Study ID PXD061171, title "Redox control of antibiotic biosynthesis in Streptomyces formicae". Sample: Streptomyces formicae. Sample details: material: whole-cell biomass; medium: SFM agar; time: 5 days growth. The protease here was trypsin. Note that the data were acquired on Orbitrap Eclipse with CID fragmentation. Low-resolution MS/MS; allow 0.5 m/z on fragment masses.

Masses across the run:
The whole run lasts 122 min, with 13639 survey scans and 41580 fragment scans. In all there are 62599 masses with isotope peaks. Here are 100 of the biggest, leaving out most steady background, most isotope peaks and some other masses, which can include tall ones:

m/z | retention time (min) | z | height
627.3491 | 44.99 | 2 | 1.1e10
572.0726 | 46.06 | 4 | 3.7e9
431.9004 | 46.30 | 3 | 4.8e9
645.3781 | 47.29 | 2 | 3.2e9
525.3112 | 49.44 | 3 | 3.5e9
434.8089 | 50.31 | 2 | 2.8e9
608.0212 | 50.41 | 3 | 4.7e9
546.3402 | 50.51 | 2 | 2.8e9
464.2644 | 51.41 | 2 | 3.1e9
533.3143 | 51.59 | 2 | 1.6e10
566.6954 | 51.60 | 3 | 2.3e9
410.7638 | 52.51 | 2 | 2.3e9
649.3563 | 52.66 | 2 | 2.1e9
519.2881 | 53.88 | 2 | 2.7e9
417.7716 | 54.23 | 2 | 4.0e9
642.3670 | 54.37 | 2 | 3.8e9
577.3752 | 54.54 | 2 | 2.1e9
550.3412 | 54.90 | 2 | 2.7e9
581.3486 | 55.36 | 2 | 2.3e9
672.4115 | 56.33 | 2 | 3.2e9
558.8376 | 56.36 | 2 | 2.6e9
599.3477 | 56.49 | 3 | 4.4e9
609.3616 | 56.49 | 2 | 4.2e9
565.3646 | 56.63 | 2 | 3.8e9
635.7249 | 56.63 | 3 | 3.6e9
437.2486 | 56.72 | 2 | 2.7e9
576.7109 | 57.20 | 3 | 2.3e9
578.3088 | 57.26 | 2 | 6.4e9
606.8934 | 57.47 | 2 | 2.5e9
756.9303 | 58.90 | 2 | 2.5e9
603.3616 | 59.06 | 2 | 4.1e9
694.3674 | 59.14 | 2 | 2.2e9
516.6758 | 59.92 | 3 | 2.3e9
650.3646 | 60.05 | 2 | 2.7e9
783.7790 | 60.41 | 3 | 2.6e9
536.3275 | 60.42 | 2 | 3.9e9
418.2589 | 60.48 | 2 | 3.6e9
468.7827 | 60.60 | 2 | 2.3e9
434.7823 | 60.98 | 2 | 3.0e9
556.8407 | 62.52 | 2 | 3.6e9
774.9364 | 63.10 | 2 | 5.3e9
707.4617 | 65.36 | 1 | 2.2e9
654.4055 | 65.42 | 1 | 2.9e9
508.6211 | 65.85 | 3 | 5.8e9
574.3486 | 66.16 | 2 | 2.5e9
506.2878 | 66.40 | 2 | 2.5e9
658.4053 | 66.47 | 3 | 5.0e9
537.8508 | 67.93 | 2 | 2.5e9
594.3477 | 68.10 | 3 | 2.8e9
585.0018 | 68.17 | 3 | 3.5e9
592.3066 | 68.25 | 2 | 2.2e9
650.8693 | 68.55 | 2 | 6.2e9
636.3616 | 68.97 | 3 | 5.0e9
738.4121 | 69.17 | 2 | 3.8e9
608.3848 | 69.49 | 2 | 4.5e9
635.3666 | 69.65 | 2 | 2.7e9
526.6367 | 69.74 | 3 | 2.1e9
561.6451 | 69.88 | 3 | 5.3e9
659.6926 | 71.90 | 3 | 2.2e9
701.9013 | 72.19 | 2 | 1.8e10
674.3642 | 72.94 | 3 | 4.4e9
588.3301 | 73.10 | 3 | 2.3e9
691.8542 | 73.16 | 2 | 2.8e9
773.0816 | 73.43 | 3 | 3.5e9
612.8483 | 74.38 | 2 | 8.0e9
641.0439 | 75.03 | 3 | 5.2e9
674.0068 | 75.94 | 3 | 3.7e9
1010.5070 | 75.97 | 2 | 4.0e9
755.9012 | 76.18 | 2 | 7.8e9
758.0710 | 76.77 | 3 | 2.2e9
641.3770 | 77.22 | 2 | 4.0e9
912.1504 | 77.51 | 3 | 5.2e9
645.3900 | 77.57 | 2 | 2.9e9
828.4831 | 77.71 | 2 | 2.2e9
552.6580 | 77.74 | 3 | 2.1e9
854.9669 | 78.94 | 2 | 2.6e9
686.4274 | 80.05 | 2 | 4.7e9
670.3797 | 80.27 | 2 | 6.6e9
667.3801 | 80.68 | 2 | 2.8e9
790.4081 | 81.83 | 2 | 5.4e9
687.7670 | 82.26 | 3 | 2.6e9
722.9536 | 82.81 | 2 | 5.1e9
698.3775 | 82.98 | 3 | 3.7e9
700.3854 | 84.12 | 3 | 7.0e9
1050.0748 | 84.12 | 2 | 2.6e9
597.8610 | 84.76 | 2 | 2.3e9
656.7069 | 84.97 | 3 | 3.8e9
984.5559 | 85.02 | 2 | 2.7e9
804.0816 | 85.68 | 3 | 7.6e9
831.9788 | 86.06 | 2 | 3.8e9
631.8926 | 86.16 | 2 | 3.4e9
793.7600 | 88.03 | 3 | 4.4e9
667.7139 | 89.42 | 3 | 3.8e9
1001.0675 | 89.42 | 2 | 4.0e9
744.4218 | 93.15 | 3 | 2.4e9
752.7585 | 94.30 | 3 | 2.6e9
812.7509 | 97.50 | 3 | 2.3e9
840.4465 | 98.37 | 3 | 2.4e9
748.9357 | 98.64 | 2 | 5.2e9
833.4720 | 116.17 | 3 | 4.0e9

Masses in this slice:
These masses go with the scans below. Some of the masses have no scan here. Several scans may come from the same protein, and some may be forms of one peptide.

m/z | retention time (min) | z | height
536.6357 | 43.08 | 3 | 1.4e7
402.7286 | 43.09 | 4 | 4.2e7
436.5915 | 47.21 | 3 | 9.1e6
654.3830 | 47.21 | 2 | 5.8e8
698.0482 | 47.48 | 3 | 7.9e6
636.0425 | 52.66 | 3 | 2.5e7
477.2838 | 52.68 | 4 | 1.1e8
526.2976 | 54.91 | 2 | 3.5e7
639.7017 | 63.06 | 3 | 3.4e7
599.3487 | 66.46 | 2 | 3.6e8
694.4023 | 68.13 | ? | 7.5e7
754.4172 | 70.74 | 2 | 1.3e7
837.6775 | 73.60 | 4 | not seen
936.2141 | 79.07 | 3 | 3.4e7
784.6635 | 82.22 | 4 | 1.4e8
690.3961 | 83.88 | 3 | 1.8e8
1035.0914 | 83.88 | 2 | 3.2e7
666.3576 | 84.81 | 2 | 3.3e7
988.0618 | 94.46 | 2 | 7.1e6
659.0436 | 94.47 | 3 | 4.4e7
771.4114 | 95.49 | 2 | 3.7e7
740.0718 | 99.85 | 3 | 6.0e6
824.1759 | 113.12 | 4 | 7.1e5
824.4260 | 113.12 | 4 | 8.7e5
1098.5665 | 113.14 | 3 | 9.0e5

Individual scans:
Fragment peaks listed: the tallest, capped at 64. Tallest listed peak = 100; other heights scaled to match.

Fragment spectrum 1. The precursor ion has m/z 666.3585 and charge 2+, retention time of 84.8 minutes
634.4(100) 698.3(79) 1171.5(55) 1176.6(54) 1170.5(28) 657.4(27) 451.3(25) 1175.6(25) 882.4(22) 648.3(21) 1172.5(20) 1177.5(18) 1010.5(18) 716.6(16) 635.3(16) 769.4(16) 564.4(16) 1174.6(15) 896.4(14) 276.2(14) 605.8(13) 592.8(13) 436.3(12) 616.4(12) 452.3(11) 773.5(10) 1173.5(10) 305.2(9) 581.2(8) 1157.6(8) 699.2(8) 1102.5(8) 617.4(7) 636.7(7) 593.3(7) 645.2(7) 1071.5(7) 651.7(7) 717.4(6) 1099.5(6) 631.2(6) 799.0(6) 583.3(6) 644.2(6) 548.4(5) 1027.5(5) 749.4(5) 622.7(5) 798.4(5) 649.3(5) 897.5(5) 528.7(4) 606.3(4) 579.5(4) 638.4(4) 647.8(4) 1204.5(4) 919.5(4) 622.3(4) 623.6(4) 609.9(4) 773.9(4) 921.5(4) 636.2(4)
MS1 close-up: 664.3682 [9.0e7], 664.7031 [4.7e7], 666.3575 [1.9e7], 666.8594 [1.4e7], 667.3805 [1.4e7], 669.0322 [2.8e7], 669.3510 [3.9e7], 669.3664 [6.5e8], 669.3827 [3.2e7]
Call: [TMTpro]-MFDAIQFR
Probability correct: 0.99
Protein: Ornithine carbamoyltransferase (KY5_6118, A0A291QHZ9)
Assignments:
634.4	y5
749.4	y6
896.4	y7
436.3	b1
583.3	b2
698.3	b3
769.4	b4
882.4	b5
1010.5	b6
1157.6	b7
305.2	y2-NH3
616.4	y5-H2O
657.4	precursor-H2O²⁺
635.3	y5 iso1
699.2	b3 iso1
897.5	y7 iso1

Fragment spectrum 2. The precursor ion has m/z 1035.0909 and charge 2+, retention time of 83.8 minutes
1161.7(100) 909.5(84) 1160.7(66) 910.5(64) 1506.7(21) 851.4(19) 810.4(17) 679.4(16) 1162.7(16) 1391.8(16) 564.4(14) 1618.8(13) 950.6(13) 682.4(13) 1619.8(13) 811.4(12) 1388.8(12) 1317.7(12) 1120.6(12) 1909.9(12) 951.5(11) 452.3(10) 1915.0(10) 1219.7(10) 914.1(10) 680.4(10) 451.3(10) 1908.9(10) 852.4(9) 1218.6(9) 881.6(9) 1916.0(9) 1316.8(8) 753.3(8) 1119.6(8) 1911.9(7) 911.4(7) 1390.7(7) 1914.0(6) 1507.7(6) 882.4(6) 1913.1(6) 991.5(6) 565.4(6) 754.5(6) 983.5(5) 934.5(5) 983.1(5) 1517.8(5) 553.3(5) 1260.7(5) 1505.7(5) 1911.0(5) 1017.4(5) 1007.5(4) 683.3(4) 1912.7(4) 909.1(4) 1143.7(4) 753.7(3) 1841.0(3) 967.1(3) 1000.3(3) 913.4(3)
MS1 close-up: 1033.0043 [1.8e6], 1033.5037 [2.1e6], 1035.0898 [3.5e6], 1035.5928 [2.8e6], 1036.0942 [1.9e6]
Call: [TMTpro]-FTEAGVPIVGDDIK[TMTpro]
Probability correct: 0.99
Protein: Inositol-1-phosphate synthase (KY5_4044, A0A291QBR0)
Assignments:
451.3	y1
564.4	y2
679.4	y3
851.4	y5
950.6	y6
1160.7	y8
1316.8	y10
452.3	b1
553.3	b2
682.4	b3
753.3	b4
810.4	b5
909.5	b6
1119.6	b8
1218.6	b9
1390.7	b11
1505.7	b12
1618.8	b13
1143.7	y8-NH3
881.6	a6
565.4	y2 iso1
683.3	b3 iso1
852.4	y5 iso1
1619.8	b13 iso1

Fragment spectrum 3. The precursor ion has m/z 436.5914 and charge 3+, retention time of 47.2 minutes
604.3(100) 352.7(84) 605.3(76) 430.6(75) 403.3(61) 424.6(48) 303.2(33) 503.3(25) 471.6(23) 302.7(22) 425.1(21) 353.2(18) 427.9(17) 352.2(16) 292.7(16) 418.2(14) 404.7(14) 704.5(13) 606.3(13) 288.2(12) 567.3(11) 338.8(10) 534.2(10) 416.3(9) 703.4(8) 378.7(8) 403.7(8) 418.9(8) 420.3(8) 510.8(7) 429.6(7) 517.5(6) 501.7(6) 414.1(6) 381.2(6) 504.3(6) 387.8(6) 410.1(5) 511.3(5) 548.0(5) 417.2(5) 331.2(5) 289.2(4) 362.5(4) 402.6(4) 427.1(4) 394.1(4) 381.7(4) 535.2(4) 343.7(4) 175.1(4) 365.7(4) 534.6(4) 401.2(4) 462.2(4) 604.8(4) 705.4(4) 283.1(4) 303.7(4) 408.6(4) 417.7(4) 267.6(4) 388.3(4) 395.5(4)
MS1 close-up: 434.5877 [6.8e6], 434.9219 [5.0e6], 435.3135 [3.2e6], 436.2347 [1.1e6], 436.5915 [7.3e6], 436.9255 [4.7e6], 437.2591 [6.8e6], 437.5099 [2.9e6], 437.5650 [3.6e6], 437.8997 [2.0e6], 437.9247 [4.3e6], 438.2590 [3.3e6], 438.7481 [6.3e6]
Call: [TMTpro]-TQAVTSQIR
Probability correct: 0.99
Protein: Inositol-1-phosphate synthase (KY5_4044, A0A291QBR0)
Assignments:
175.1	y1
288.2	y2
416.3	y3
503.3	y4
604.3	y5
303.2	y5²⁺
703.4	y6
352.2	y6²⁺
387.8	y7²⁺
534.2	b2
704.5	b4
353.2	b4²⁺
403.3	b5²⁺
567.3	b8²⁺
430.6	precursor-H2O³⁺
504.3	y4 iso1
705.4	b4 iso1

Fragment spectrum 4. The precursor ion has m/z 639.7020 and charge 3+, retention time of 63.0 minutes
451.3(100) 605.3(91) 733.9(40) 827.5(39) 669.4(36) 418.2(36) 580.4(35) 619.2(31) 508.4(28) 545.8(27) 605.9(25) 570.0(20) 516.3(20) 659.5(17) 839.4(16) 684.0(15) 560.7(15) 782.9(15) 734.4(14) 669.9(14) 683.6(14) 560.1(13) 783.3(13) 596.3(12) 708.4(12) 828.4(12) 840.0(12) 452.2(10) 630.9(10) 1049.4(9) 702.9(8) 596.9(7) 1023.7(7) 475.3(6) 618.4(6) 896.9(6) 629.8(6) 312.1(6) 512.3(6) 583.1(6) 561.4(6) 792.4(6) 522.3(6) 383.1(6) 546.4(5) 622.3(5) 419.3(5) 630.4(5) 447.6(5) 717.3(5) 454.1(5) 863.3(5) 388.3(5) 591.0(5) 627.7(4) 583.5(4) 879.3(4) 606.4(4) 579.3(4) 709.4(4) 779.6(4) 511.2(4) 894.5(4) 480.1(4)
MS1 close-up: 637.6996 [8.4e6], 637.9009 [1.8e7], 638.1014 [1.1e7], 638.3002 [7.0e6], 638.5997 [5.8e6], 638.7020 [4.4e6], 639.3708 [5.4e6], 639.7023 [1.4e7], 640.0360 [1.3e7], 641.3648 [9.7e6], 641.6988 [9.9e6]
Call: [TMTpro]-LGPSPAPVDAAGEK[TMTpro]
Probability correct: 0.99
Protein: Phosphoenolpyruvate carboxylase (ppc, A0A291Q9V6)
Assignments:
451.3	y1
580.4	y2
708.4	y4
779.6	y5
894.5	y6
545.8	y8²⁺
629.8	y10²⁺
418.2	b1
475.3	b2
659.5	b4
827.5	b6
1023.7	b8
512.3	b8²⁺
570.0	b9²⁺
605.3	b10²⁺
669.4	b12²⁺
733.9	b13²⁺
560.7	b9-H2O²⁺
596.3	b10-H2O²⁺
419.3	b1 iso1
452.2	y1 iso1
709.4	y4 iso1
828.4	b6 iso1

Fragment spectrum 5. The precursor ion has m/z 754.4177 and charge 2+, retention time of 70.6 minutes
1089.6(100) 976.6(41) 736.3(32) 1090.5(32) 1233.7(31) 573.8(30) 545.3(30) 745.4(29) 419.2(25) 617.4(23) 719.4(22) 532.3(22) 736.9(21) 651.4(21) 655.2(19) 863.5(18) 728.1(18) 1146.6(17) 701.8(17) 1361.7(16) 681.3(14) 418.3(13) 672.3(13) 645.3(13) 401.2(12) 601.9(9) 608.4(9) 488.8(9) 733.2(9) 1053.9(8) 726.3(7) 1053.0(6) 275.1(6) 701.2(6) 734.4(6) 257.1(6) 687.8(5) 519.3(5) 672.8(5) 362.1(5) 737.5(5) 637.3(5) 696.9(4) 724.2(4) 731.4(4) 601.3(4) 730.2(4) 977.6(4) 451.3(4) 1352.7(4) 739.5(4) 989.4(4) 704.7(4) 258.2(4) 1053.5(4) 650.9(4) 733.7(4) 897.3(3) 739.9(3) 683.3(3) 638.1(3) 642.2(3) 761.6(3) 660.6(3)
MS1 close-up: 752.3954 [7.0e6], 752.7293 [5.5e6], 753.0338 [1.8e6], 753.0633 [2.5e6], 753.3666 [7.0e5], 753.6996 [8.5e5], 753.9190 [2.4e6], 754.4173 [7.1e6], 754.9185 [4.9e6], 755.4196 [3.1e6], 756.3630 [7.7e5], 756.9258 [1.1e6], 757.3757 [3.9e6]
Call: [TMTpro]-ITGGTELLGSQQ
Probability correct: 0.99
Protein: Phosphoenolpyruvate carboxylase (ppc, A0A291Q9V6)
Assignments:
275.1	y2
362.1	y3
419.2	y4
532.3	y5
645.3	y6
989.4	y10
1090.5	y11
418.3	b1
519.3	b2
734.4	b5
863.5	b6
976.6	b7
1089.6	b8
1146.6	b9
1233.7	b10
1361.7	b11
257.1	y2-H2O
401.2	y4-H2O
745.4	precursor-H2O²⁺
977.6	b7 iso1

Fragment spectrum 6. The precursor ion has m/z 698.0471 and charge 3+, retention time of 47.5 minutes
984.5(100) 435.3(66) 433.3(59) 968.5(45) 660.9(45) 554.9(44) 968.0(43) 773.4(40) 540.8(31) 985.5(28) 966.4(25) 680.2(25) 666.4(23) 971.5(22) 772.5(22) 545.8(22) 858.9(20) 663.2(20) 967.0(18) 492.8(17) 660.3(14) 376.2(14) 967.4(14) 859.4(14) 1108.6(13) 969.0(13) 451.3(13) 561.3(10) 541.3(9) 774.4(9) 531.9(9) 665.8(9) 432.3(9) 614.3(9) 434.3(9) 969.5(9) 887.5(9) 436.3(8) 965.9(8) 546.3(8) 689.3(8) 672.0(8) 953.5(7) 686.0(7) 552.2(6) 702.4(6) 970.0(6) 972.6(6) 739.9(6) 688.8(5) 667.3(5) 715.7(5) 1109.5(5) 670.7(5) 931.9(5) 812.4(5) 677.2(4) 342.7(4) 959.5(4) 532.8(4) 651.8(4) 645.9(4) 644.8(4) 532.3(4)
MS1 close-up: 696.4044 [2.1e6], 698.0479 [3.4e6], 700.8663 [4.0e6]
Call: [TMTpro]-APTQAPTHPDASYK[TMTpro]
Probability correct: 0.99
Protein: Putative secreted tripeptidylaminopeptidase (KY5_6208c, A0A291QI84)
Assignments:
451.3	y1
614.3	y2
772.5	y4
887.5	y5
984.5	y6
492.8	y6²⁺
561.3	y7²⁺
660.3	y9²⁺
540.8	y12³⁺
858.9	y13²⁺
376.2	b1
702.4	b4
773.4	b5
971.5	b7
1108.6	b8
554.9	b8²⁺
660.9	b10²⁺
739.9	b12²⁺
433.3	y1-H2O
966.4	y6-H2O
552.2	y7-H2O²⁺
953.5	b7-H2O
545.8	b8-H2O²⁺
812.4	b13-H2O²⁺
774.4	b5 iso1
972.6	b7 iso1
985.5	y6 iso1
1109.5	b8 iso1

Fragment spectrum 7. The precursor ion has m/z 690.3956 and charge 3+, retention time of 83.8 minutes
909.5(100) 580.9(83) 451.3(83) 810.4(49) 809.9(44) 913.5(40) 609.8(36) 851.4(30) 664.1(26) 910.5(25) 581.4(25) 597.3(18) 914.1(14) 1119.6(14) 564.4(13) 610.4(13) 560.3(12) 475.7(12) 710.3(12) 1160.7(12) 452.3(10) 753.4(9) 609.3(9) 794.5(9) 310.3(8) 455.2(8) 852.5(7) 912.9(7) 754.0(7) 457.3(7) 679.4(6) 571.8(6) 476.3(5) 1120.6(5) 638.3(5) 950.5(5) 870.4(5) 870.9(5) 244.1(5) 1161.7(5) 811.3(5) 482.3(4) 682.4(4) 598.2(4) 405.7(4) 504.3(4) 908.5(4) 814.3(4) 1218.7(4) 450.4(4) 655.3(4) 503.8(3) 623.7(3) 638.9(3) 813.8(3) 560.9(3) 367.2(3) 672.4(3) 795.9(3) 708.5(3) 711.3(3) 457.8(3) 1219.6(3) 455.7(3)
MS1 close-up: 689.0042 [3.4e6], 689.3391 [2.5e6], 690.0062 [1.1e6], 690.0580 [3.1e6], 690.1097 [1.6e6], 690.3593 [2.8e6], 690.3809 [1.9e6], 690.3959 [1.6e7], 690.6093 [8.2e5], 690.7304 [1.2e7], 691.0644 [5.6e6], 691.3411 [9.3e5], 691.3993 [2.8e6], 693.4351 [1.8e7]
The same neutral mass as scan 2, in a different charge state and at about the same time. Shared peaks include that scan's b8, b9, y1, y2, y3, y5, y6 and y8.
Call: [TMTpro]-FTEAGVPIVGDDIK[TMTpro]
Probability correct: 0.99
Protein: Inositol-1-phosphate synthase (KY5_4044, A0A291QBR0)
Assignments:
451.3	y1
564.4	y2
679.4	y3
794.5	y4
851.4	y5
950.5	y6
475.7	y6²⁺
1160.7	y8
580.9	y8²⁺
682.4	b3
753.4	b4
810.4	b5
909.5	b6
503.8	b7²⁺
1119.6	b8
560.3	b8²⁺
1218.7	b9
609.8	b9²⁺
638.3	b10²⁺
809.9	b13²⁺ or y13²⁺
811.3	b5 iso1
852.5	y5 iso1
910.5	b6 iso1
1120.6	b8 iso1
1161.7	y8 iso1
1219.6	b9 iso1

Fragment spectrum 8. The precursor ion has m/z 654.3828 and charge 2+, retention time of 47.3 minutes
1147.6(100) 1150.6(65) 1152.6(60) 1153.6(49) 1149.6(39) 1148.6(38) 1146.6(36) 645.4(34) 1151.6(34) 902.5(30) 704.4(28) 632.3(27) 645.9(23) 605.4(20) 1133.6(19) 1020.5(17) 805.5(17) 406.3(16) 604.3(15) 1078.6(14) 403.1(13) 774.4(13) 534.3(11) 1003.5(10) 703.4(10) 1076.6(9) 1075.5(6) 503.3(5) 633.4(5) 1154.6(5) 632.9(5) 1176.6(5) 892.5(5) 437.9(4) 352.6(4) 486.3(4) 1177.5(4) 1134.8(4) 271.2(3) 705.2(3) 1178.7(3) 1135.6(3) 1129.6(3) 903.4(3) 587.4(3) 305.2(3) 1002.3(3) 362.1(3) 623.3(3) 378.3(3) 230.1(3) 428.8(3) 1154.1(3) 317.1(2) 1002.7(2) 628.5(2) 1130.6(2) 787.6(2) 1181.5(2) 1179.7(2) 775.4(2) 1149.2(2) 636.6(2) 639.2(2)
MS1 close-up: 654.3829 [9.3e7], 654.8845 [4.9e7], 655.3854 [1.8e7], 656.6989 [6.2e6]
Same neutral mass as scan 3, at another charge and at about the same time. The peaks in common include scan 3's b2, b4, y4, y5 and y6.
Call: [TMTpro]-TQAVTSQIR
Probability correct: 0.99
Protein: Inositol-1-phosphate synthase (KY5_4044, A0A291QBR0)
Assignments:
503.3	y4
604.3	y5
703.4	y6
774.4	y7
902.5	y8
406.3	b1
534.3	b2
605.4	b3
704.4	b4
805.5	b5
892.5	b6
1020.5	b7
1133.6	b8
271.2	y2-NH3
486.3	y4-NH3
787.6	b5-H2O
1002.7	b7-H2O
1003.5	b7-NH3
378.3	a1
645.4	precursor-H2O²⁺
705.2	b4 iso1
775.4	y7 iso1
903.4	y8 iso1
1134.8	b8 iso1

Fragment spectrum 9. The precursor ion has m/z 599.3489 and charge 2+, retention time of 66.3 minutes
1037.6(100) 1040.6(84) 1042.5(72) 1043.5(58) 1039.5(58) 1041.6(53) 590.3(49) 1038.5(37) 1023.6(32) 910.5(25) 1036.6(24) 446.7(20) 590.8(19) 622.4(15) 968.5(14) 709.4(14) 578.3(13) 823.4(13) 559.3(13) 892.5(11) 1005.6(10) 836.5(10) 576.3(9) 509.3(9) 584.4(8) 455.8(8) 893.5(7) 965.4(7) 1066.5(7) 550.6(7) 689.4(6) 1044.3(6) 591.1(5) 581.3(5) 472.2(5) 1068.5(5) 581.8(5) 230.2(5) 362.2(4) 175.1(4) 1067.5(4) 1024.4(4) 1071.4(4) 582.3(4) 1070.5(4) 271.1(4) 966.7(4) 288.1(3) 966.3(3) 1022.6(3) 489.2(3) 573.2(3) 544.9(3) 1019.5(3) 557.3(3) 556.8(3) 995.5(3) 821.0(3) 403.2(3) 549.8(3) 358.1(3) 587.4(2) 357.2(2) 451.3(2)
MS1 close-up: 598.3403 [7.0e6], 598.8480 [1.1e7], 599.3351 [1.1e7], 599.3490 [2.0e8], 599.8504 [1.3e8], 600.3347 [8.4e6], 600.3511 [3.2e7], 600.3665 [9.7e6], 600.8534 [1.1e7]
Call: [TMTpro]-GFLSNSIR
Probability correct: 0.99
Protein: Phosphoenolpyruvate carboxylase (ppc, A0A291Q9V6)
Assignments:
175.1	y1
288.1	y2
489.2	y4
576.3	y5
689.4	y6
836.5	y7
362.2	b1
509.3	b2
622.4	b3
709.4	b4
823.4	b5
910.5	b6
1023.6	b7
271.1	y2-NH3
357.2	y3-H2O
358.1	y3-NH3
472.2	y4-NH3
559.3	y5-NH3
892.5	b6-H2O
1005.6	b7-H2O
590.3	precursor-H2O²⁺

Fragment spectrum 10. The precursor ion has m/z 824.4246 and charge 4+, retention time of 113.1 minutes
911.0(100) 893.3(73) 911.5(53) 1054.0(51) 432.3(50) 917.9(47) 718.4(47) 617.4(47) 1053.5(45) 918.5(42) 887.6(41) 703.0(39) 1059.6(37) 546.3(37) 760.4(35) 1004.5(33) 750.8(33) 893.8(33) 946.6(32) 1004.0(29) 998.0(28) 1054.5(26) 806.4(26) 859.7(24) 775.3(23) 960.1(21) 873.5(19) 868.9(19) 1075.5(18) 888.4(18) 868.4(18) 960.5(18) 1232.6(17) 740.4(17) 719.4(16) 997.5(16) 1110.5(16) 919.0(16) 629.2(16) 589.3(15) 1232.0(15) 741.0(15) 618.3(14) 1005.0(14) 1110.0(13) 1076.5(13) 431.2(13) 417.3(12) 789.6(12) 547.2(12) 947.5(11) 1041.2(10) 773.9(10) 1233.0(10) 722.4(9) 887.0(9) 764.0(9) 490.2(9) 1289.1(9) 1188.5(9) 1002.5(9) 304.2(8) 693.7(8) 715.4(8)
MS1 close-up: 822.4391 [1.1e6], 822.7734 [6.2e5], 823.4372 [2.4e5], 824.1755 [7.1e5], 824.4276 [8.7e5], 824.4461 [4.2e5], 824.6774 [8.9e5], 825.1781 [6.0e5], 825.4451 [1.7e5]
Call: [TMTpro]-NAIYYLDELHAGAVGDVLEDLTAELER picked at isotope +1
Probability correct: 0.85
Alternatives: [TMTpro]-N[Deamidated]AIYYLDELHAGAVGDVLEDLTAELER (prob. 0.15)
The 1 Da shift has two readings: isotope or deamidation.
Protein: Phosphoenolpyruvate carboxylase (ppc, A0A291Q9V6)
Assignments for the leading candidate:
304.2	y2
417.3	y3
546.3	y4
617.4	y5
718.4	y6
1075.5	y9
1188.5	y10
490.2	b2
868.9	b13²⁺
917.9	b14²⁺
1004.0	b16²⁺
1054.0	b17²⁺
1110.5	b18²⁺
1232.6	b20²⁺
1289.1	b21²⁺
911.5	b5-H2O
946.6	y8 or b15²⁺
547.2	y4 iso1
618.3	y5 iso1
719.4	y6 iso1
1076.5	y9 iso1

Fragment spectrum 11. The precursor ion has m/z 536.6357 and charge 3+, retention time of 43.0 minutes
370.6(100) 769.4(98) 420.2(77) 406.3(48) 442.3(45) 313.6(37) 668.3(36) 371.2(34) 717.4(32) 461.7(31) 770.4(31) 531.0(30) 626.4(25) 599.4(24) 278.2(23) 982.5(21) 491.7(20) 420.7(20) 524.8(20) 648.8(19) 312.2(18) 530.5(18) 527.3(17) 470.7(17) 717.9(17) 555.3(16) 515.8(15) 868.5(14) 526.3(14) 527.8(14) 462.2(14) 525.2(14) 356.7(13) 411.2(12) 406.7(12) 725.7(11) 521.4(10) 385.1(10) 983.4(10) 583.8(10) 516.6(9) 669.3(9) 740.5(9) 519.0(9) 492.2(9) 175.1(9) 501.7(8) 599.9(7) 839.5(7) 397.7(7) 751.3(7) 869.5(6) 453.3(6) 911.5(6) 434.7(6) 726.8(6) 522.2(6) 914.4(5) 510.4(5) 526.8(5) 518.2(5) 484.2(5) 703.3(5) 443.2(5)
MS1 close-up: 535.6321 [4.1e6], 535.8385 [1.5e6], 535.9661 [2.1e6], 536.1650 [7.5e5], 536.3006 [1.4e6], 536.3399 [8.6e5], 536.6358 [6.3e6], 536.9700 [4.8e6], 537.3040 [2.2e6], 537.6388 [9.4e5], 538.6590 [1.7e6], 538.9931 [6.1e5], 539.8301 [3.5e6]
Call: [TMTpro]-HLANVTEQVHR
Probability correct: 0.99
Protein: Phosphoenolpyruvate carboxylase (ppc, A0A291Q9V6)
Assignments:
175.1	y1
312.2	y2
411.2	y3
668.3	y5
769.4	y6
385.1	y6²⁺
868.5	y7
434.7	y7²⁺
982.5	y8
491.7	y8²⁺
583.8	y10²⁺
442.3	b1
555.3	b2
278.2	b2²⁺
626.4	b3
313.6	b3²⁺
740.5	b4
370.6	b4²⁺
839.5	b5
420.2	b5²⁺
470.7	b6²⁺
599.4	b8²⁺
648.8	b9²⁺
717.4	b10²⁺
751.3	y6-H2O
518.2	y9-H2O²⁺
461.7	b6-H2O²⁺
526.3	b7-H2O²⁺
527.3	y9²⁺ or a2
531.0	precursor-H2O³⁺
443.2	b1 iso1
669.3	y5 iso1
770.4	y6 iso1
869.5	y7 iso1
983.4	y8 iso1

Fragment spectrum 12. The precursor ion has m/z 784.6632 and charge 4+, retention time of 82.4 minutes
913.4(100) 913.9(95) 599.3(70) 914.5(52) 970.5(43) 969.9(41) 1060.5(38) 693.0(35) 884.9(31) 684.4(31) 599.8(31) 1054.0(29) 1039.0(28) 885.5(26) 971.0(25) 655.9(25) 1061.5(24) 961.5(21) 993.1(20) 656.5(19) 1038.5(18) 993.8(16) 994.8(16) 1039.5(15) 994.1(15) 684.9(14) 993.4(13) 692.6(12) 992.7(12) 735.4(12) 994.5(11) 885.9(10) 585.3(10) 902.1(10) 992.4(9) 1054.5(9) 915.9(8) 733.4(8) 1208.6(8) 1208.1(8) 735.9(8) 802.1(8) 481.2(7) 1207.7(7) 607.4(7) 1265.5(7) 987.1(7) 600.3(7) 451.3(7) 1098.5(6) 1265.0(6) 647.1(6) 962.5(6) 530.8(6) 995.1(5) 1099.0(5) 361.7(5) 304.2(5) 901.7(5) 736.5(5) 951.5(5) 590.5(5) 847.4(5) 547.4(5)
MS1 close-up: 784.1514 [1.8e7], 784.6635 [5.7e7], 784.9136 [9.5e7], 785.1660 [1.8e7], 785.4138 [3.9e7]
Call: [TMTpro]-ELGENNVHIGPSDYVAWLDDRK[TMTpro]
Probability correct: 0.99
Protein: Inositol-1-phosphate synthase (KY5_4044, A0A291QBR0)
Assignments:
451.3	y1
607.4	y2
304.2	y2²⁺
361.7	y3²⁺
735.4	y9²⁺
884.9	y12²⁺
913.4	y13²⁺
970.5	y14²⁺
1039.0	y15²⁺
693.0	y15³⁺
901.7	y21³⁺
547.4	b2
733.4	b4
847.4	b5
961.5	b6
1060.5	b7
599.3	b8²⁺
655.9	b9²⁺
684.4	b10²⁺
915.9	b14²⁺
1265.0	b20²⁺
962.5	b6 iso1
1061.5	b7 iso1

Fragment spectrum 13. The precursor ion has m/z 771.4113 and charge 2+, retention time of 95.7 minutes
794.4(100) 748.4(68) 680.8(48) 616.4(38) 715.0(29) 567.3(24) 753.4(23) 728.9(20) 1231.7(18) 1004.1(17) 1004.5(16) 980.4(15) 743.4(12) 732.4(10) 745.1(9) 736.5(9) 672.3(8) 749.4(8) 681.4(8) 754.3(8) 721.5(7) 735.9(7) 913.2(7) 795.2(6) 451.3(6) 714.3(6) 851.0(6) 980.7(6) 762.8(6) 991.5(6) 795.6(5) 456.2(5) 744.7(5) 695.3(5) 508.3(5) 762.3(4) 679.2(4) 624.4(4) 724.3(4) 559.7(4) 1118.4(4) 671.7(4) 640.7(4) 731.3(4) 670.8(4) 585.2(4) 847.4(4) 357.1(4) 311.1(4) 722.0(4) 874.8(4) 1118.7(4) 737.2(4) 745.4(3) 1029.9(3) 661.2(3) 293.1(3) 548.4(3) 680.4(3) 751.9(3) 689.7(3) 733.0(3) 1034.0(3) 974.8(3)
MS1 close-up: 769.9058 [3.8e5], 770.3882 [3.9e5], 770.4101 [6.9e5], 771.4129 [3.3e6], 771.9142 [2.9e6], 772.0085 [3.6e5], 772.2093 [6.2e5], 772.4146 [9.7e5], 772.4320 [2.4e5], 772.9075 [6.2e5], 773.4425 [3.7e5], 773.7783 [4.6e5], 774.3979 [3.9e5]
Call: [TMTpro]-AFGDVPLNLEY
Probability correct: 0.99
Protein: Inositol-1-phosphate synthase (KY5_4044, A0A291QBR0)
Assignments:
311.1	y2
748.4	y6
847.4	y7
695.3	b4
794.4	b5
1004.5	b7
1118.7	b8
1231.7	b9
293.1	y2-H2O
731.3	y6-NH3
749.4	y6 iso1

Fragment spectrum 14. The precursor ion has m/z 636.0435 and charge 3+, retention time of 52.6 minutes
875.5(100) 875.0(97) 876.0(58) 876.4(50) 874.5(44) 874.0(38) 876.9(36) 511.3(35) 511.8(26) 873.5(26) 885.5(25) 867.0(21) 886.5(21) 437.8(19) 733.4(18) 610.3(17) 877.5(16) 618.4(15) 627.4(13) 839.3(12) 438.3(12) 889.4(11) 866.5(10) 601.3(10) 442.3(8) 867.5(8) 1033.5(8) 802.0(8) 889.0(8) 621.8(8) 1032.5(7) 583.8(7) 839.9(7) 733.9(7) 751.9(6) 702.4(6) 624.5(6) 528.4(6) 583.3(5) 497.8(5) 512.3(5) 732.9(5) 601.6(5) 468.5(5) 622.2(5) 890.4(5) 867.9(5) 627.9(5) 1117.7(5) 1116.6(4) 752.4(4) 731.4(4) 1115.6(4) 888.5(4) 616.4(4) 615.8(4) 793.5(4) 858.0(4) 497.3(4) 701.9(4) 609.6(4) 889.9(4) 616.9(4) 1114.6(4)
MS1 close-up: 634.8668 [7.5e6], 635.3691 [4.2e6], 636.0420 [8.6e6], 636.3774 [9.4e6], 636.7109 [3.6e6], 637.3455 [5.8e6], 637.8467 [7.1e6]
Call: [TMTpro]-HK[TMTpro]FPGVQVTER
Probability correct: 0.99
Protein: Universal stress protein family (KY5_7212c, A0A291QK80)
Assignments:
731.4	y6
885.5	y8
1032.5	y9
733.4	y10²⁺
442.3	b1
874.5	b2
437.8	b2²⁺
511.3	b3²⁺
701.9	b7²⁺
802.0	b9²⁺
867.0	b10²⁺

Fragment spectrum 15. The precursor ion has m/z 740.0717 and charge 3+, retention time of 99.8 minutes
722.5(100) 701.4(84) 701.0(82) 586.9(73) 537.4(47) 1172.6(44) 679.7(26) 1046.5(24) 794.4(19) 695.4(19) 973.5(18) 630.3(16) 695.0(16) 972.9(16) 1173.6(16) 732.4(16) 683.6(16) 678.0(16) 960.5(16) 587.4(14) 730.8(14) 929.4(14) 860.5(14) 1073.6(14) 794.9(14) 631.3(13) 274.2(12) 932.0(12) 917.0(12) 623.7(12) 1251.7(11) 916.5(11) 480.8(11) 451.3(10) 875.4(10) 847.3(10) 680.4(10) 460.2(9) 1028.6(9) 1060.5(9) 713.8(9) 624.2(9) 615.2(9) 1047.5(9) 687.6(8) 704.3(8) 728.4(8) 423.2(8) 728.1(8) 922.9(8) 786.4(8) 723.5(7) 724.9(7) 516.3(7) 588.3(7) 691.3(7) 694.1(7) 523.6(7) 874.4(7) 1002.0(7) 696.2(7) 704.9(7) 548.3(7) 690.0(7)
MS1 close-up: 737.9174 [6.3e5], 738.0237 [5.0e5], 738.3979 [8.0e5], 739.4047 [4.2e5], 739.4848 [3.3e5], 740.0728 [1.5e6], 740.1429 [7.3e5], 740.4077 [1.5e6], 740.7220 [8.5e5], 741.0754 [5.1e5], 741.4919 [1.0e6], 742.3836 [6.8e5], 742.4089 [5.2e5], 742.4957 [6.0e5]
Call: [TMTpro]-LAENIDLVWQTDELRV
Probability correct: 0.90
Protein: Phosphoenolpyruvate carboxylase (ppc, A0A291Q9V6)
Assignments:
274.2	y2
516.3	y4
631.3	y5
860.5	y7
1046.5	y8
523.6	y8²⁺
630.3	y10²⁺
687.6	y11²⁺
960.5	b6
1073.6	b7
537.4	b7²⁺
1172.6	b8
586.9	b8²⁺
679.7	b9²⁺
794.4	b11²⁺
917.0	b13²⁺
973.5	b14²⁺
732.4	y6 or b4
1047.5	y8 iso1
1173.6	b8 iso1

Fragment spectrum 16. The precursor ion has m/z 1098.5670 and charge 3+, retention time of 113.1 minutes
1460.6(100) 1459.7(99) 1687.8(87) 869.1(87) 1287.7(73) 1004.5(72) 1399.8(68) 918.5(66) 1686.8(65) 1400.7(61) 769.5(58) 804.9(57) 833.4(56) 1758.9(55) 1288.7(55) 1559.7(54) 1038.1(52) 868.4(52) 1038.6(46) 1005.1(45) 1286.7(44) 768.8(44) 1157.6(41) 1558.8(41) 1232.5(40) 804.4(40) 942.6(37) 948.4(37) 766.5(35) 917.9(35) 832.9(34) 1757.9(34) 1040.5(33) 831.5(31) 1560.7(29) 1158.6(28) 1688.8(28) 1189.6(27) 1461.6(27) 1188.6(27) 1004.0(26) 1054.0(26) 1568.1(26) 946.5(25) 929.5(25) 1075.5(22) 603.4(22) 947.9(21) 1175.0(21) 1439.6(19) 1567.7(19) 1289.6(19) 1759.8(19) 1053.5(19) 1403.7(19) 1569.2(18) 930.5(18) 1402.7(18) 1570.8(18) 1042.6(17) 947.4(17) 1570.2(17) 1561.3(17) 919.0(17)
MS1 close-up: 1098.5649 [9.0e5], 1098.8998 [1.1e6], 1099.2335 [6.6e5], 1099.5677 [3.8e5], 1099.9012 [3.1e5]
Call: [TMTpro]-NAIYYLDELHAGAVGDVLEDLTAELER
Probability correct: 0.99
Protein: Phosphoenolpyruvate carboxylase (ppc, A0A291Q9V6)
Assignments:
831.5	y7
946.5	y8
1075.5	y9
1188.6	y10
1287.7	y11
1402.7	y12
1459.7	y13
1558.8	y14
1686.8	y16
1757.9	y17
948.4	y18²⁺
603.4	b3
766.5	b4
929.5	b5
1042.6	b6
1157.6	b7
1286.7	b8
1399.8	b9
768.8	b10²⁺
804.9	b11²⁺
832.9	b12²⁺
868.4	b13²⁺
918.5	b14²⁺
1004.0	b16²⁺
1054.0	b17²⁺
1232.5	b20²⁺
1439.6	b24²⁺
1175.0	b19²⁺ or y22-NH3²⁺
930.5	b5 iso1
947.4	y8 iso1
1158.6	b7 iso1
1400.7	b9 iso1
1403.7	y12 iso1
1460.6	y13 iso1

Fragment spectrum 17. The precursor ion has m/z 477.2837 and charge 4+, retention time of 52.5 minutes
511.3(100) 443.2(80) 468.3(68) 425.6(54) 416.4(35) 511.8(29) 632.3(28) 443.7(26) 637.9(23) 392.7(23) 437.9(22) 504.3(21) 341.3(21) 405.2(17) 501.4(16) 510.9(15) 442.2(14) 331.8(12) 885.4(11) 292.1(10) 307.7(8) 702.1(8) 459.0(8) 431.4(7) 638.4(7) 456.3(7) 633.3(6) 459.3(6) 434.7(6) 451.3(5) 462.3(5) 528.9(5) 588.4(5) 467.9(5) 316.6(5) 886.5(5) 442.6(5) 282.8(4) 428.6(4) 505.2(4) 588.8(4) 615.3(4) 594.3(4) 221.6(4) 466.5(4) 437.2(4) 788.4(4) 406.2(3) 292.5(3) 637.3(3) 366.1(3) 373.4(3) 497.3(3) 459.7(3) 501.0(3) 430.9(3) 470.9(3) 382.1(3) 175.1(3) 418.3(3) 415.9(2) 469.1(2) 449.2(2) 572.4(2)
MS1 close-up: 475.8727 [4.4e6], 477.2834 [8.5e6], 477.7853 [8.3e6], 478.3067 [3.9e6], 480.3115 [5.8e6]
The same neutral mass as scan 14, at another charge and at about the same time. Shared peaks include scan 14's b1, b2²⁺, b3²⁺, b7²⁺ and y8.
Call: [TMTpro]-HK[TMTpro]FPGVQVTER
Probability correct: 0.99
Protein: Universal stress protein family (KY5_7212c, A0A291QK80)
Assignments:
175.1	y1
405.2	y3
504.3	y4
632.3	y5
788.4	y7
885.4	y8
443.2	y8²⁺
442.2	b1
437.9	b2²⁺
511.3	b3²⁺
588.4	b5²⁺
392.7	b5³⁺
637.9	b6²⁺
425.6	b6³⁺
702.1	b7²⁺
468.3	b7³⁺
501.4	b8³⁺
307.7	y5-H2O²⁺
406.2	y3 iso1
505.2	y4 iso1
633.3	y5 iso1
886.5	y8 iso1

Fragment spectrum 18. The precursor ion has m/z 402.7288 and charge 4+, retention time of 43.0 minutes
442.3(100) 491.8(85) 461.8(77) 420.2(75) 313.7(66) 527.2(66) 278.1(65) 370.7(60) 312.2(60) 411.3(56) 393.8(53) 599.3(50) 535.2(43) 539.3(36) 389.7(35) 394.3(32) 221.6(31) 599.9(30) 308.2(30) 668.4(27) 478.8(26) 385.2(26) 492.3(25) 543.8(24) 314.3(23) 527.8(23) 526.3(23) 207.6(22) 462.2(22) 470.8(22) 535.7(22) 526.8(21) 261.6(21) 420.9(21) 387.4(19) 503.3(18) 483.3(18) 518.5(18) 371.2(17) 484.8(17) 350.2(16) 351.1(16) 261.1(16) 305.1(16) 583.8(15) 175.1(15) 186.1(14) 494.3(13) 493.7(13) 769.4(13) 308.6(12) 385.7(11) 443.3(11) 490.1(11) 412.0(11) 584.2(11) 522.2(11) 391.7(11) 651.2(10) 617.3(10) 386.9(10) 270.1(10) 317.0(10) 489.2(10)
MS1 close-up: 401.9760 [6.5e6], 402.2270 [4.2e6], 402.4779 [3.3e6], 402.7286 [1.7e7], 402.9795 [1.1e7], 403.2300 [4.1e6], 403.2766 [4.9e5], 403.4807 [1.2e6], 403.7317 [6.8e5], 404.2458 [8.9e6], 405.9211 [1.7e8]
The same neutral mass as scan 11, at another charge and at about the same time. Shared peaks include that scan's y1, y2, y3, y5, y6, y6²⁺, y8²⁺ and y10²⁺.
Call: [TMTpro]-HLANVTEQVHR
Probability correct: 0.99
Protein: Phosphoenolpyruvate carboxylase (ppc, A0A291Q9V6)
Assignments:
175.1	y1
312.2	y2
411.3	y3
539.3	y4
668.4	y5
769.4	y6
385.2	y6²⁺
491.8	y8²⁺
527.8	y9²⁺
583.8	y10²⁺
389.7	y10³⁺
442.3	b1
221.6	b1²⁺
278.1	b2²⁺
313.7	b3²⁺
370.7	b4²⁺
420.2	b5²⁺
470.8	b6²⁺
535.2	b7²⁺
599.3	b8²⁺
443.3	b1 iso1

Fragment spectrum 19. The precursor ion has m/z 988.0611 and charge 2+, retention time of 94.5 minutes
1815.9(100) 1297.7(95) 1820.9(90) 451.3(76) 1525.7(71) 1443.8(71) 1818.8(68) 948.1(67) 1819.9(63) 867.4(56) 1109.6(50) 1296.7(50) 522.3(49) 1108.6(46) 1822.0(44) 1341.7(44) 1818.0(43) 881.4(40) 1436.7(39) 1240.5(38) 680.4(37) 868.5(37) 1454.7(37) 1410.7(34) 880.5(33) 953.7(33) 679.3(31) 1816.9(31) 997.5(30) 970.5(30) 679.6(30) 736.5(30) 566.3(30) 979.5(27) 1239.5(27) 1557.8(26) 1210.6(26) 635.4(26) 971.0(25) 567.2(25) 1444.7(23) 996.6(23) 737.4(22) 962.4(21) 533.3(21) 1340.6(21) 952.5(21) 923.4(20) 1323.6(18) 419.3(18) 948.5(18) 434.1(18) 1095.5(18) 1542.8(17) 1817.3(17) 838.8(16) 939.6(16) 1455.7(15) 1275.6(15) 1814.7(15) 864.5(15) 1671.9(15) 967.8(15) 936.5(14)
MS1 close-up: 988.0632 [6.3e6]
Call: [TMTpro]-NFISNVEMTLAK[TMTpro]
Probability correct: 0.99
Protein: Phosphoenolpyruvate carboxylase (ppc, A0A291Q9V6)
Assignments:
451.3	y1
522.3	y2
635.4	y3
736.5	y4
867.4	y5
996.6	y6
1095.5	y7
1296.7	y9
419.3	b1
566.3	b2
679.3	b3
880.5	b5
1108.6	b7
1239.5	b8
1340.6	b9
1323.6	b9-NH3
868.5	y5 iso1

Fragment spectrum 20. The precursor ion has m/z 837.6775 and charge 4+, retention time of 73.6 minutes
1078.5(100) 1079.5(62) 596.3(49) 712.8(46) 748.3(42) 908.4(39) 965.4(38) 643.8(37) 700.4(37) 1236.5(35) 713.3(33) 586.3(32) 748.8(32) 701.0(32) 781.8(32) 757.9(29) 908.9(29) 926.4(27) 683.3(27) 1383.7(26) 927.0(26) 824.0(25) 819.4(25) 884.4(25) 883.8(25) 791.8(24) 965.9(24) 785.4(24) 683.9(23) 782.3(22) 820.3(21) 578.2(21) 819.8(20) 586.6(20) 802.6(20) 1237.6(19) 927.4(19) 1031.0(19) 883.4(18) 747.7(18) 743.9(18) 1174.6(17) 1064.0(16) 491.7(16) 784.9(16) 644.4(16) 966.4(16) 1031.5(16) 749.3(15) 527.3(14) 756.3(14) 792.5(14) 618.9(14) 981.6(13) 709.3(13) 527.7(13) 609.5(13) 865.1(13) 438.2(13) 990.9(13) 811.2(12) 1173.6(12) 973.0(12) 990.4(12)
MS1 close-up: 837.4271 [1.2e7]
Call: [TMTpro]-C[Carbamidomethyl]AFEVAAADQGASTTYIDPAGSHIGTK[TMTpro] picked at isotope +1
Probability correct: 0.90
Protein: Ornithine carbamoyltransferase (KY5_6118, A0A291QHZ9)
Assignments:
609.5	y3
586.3	y9²⁺
643.8	y10²⁺
700.4	y11²⁺
781.8	y12²⁺
926.4	y15²⁺
990.9	y17²⁺
683.3	b3
791.8	b13²⁺
1031.0	b17²⁺
965.4	b16-H2O²⁺

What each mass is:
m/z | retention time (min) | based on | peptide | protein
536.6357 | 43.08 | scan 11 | [TMTpro]-HLANVTEQVHR | ppc
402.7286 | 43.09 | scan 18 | [TMTpro]-HLANVTEQVHR | ppc
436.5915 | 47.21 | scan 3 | [TMTpro]-TQAVTSQIR | Inositol-1-phosphate synthase (A0A291QBR0)
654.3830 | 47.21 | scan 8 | [TMTpro]-TQAVTSQIR | Inositol-1-phosphate synthase (A0A291QBR0)
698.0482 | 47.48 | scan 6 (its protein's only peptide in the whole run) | [TMTpro]-APTQAPTHPDASYK[TMTpro] | Putative secreted tripeptidylaminopeptidase (A0A291QI84) (rests on one peptide)
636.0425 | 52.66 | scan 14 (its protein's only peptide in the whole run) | [TMTpro]-HK[TMTpro]FPGVQVTER | Universal stress protein family (A0A291QK80) (rests on one peptide)
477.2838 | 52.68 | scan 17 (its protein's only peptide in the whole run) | [TMTpro]-HK[TMTpro]FPGVQVTER | Universal stress protein family (A0A291QK80) (rests on one peptide)
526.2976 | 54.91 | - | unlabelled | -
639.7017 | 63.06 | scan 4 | [TMTpro]-LGPSPAPVDAAGEK[TMTpro] | ppc
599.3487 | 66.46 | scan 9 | [TMTpro]-GFLSNSIR | ppc
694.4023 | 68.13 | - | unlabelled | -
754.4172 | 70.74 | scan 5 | [TMTpro]-ITGGTELLGSQQ | ppc
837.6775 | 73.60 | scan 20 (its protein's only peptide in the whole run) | [TMTpro]-C[Carbamidomethyl]AFEVAAADQGASTTYIDPAGSHIGTK[TMTpro] picked at isotope +1 | Ornithine carbamoyltransferase (A0A291QHZ9) (rests on one peptide)
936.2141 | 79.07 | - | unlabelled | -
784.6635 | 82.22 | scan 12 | [TMTpro]-ELGENNVHIGPSDYVAWLDDRK[TMTpro] | Inositol-1-phosphate synthase (A0A291QBR0)
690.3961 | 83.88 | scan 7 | [TMTpro]-FTEAGVPIVGDDIK[TMTpro] | Inositol-1-phosphate synthase (A0A291QBR0)
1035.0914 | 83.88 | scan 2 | [TMTpro]-FTEAGVPIVGDDIK[TMTpro] | Inositol-1-phosphate synthase (A0A291QBR0)
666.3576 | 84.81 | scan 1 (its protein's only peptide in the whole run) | [TMTpro]-MFDAIQFR | Ornithine carbamoyltransferase (A0A291QHZ9) (rests on one peptide)
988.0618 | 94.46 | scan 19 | [TMTpro]-NFISNVEMTLAK[TMTpro] | ppc
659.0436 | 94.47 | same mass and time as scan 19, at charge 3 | [TMTpro]-NFISNVEMTLAK[TMTpro] | ppc
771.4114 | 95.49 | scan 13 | [TMTpro]-AFGDVPLNLEY | Inositol-1-phosphate synthase (A0A291QBR0)
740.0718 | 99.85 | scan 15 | [TMTpro]-LAENIDLVWQTDELRV | ppc
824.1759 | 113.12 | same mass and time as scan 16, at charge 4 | [TMTpro]-NAIYYLDELHAGAVGDVLEDLTAELER | ppc
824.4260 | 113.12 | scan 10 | [TMTpro]-NAIYYLDELHAGAVGDVLEDLTAELER picked at isotope +1 | ppc
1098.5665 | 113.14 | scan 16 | [TMTpro]-NAIYYLDELHAGAVGDVLEDLTAELER | ppc

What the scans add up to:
- Scans 1 and 20: 2 peptides of Ornithine carbamoyltransferase (KY5_6118, A0A291QHZ9). These scans cover residues 62-88 and 101-108 of its 332 residues.
- Scans 2, 3, 7, 8, 12 and 13: 4 peptides of Inositol-1-phosphate synthase (KY5_4044, A0A291QBR0). These scans cover residues 174-187, 241-249, 252-273 and 283-293 of its 360 residues.
- Scans 4, 5, 9, 10, 11, 15, 16, 18 and 19: 7 peptides of Phosphoenolpyruvate carboxylase (ppc, A0A291Q9V6). These scans cover residues 87-97, 179-194, 205-231, 288-295, 456-469, 796-807 and 846-857 of its 917 residues.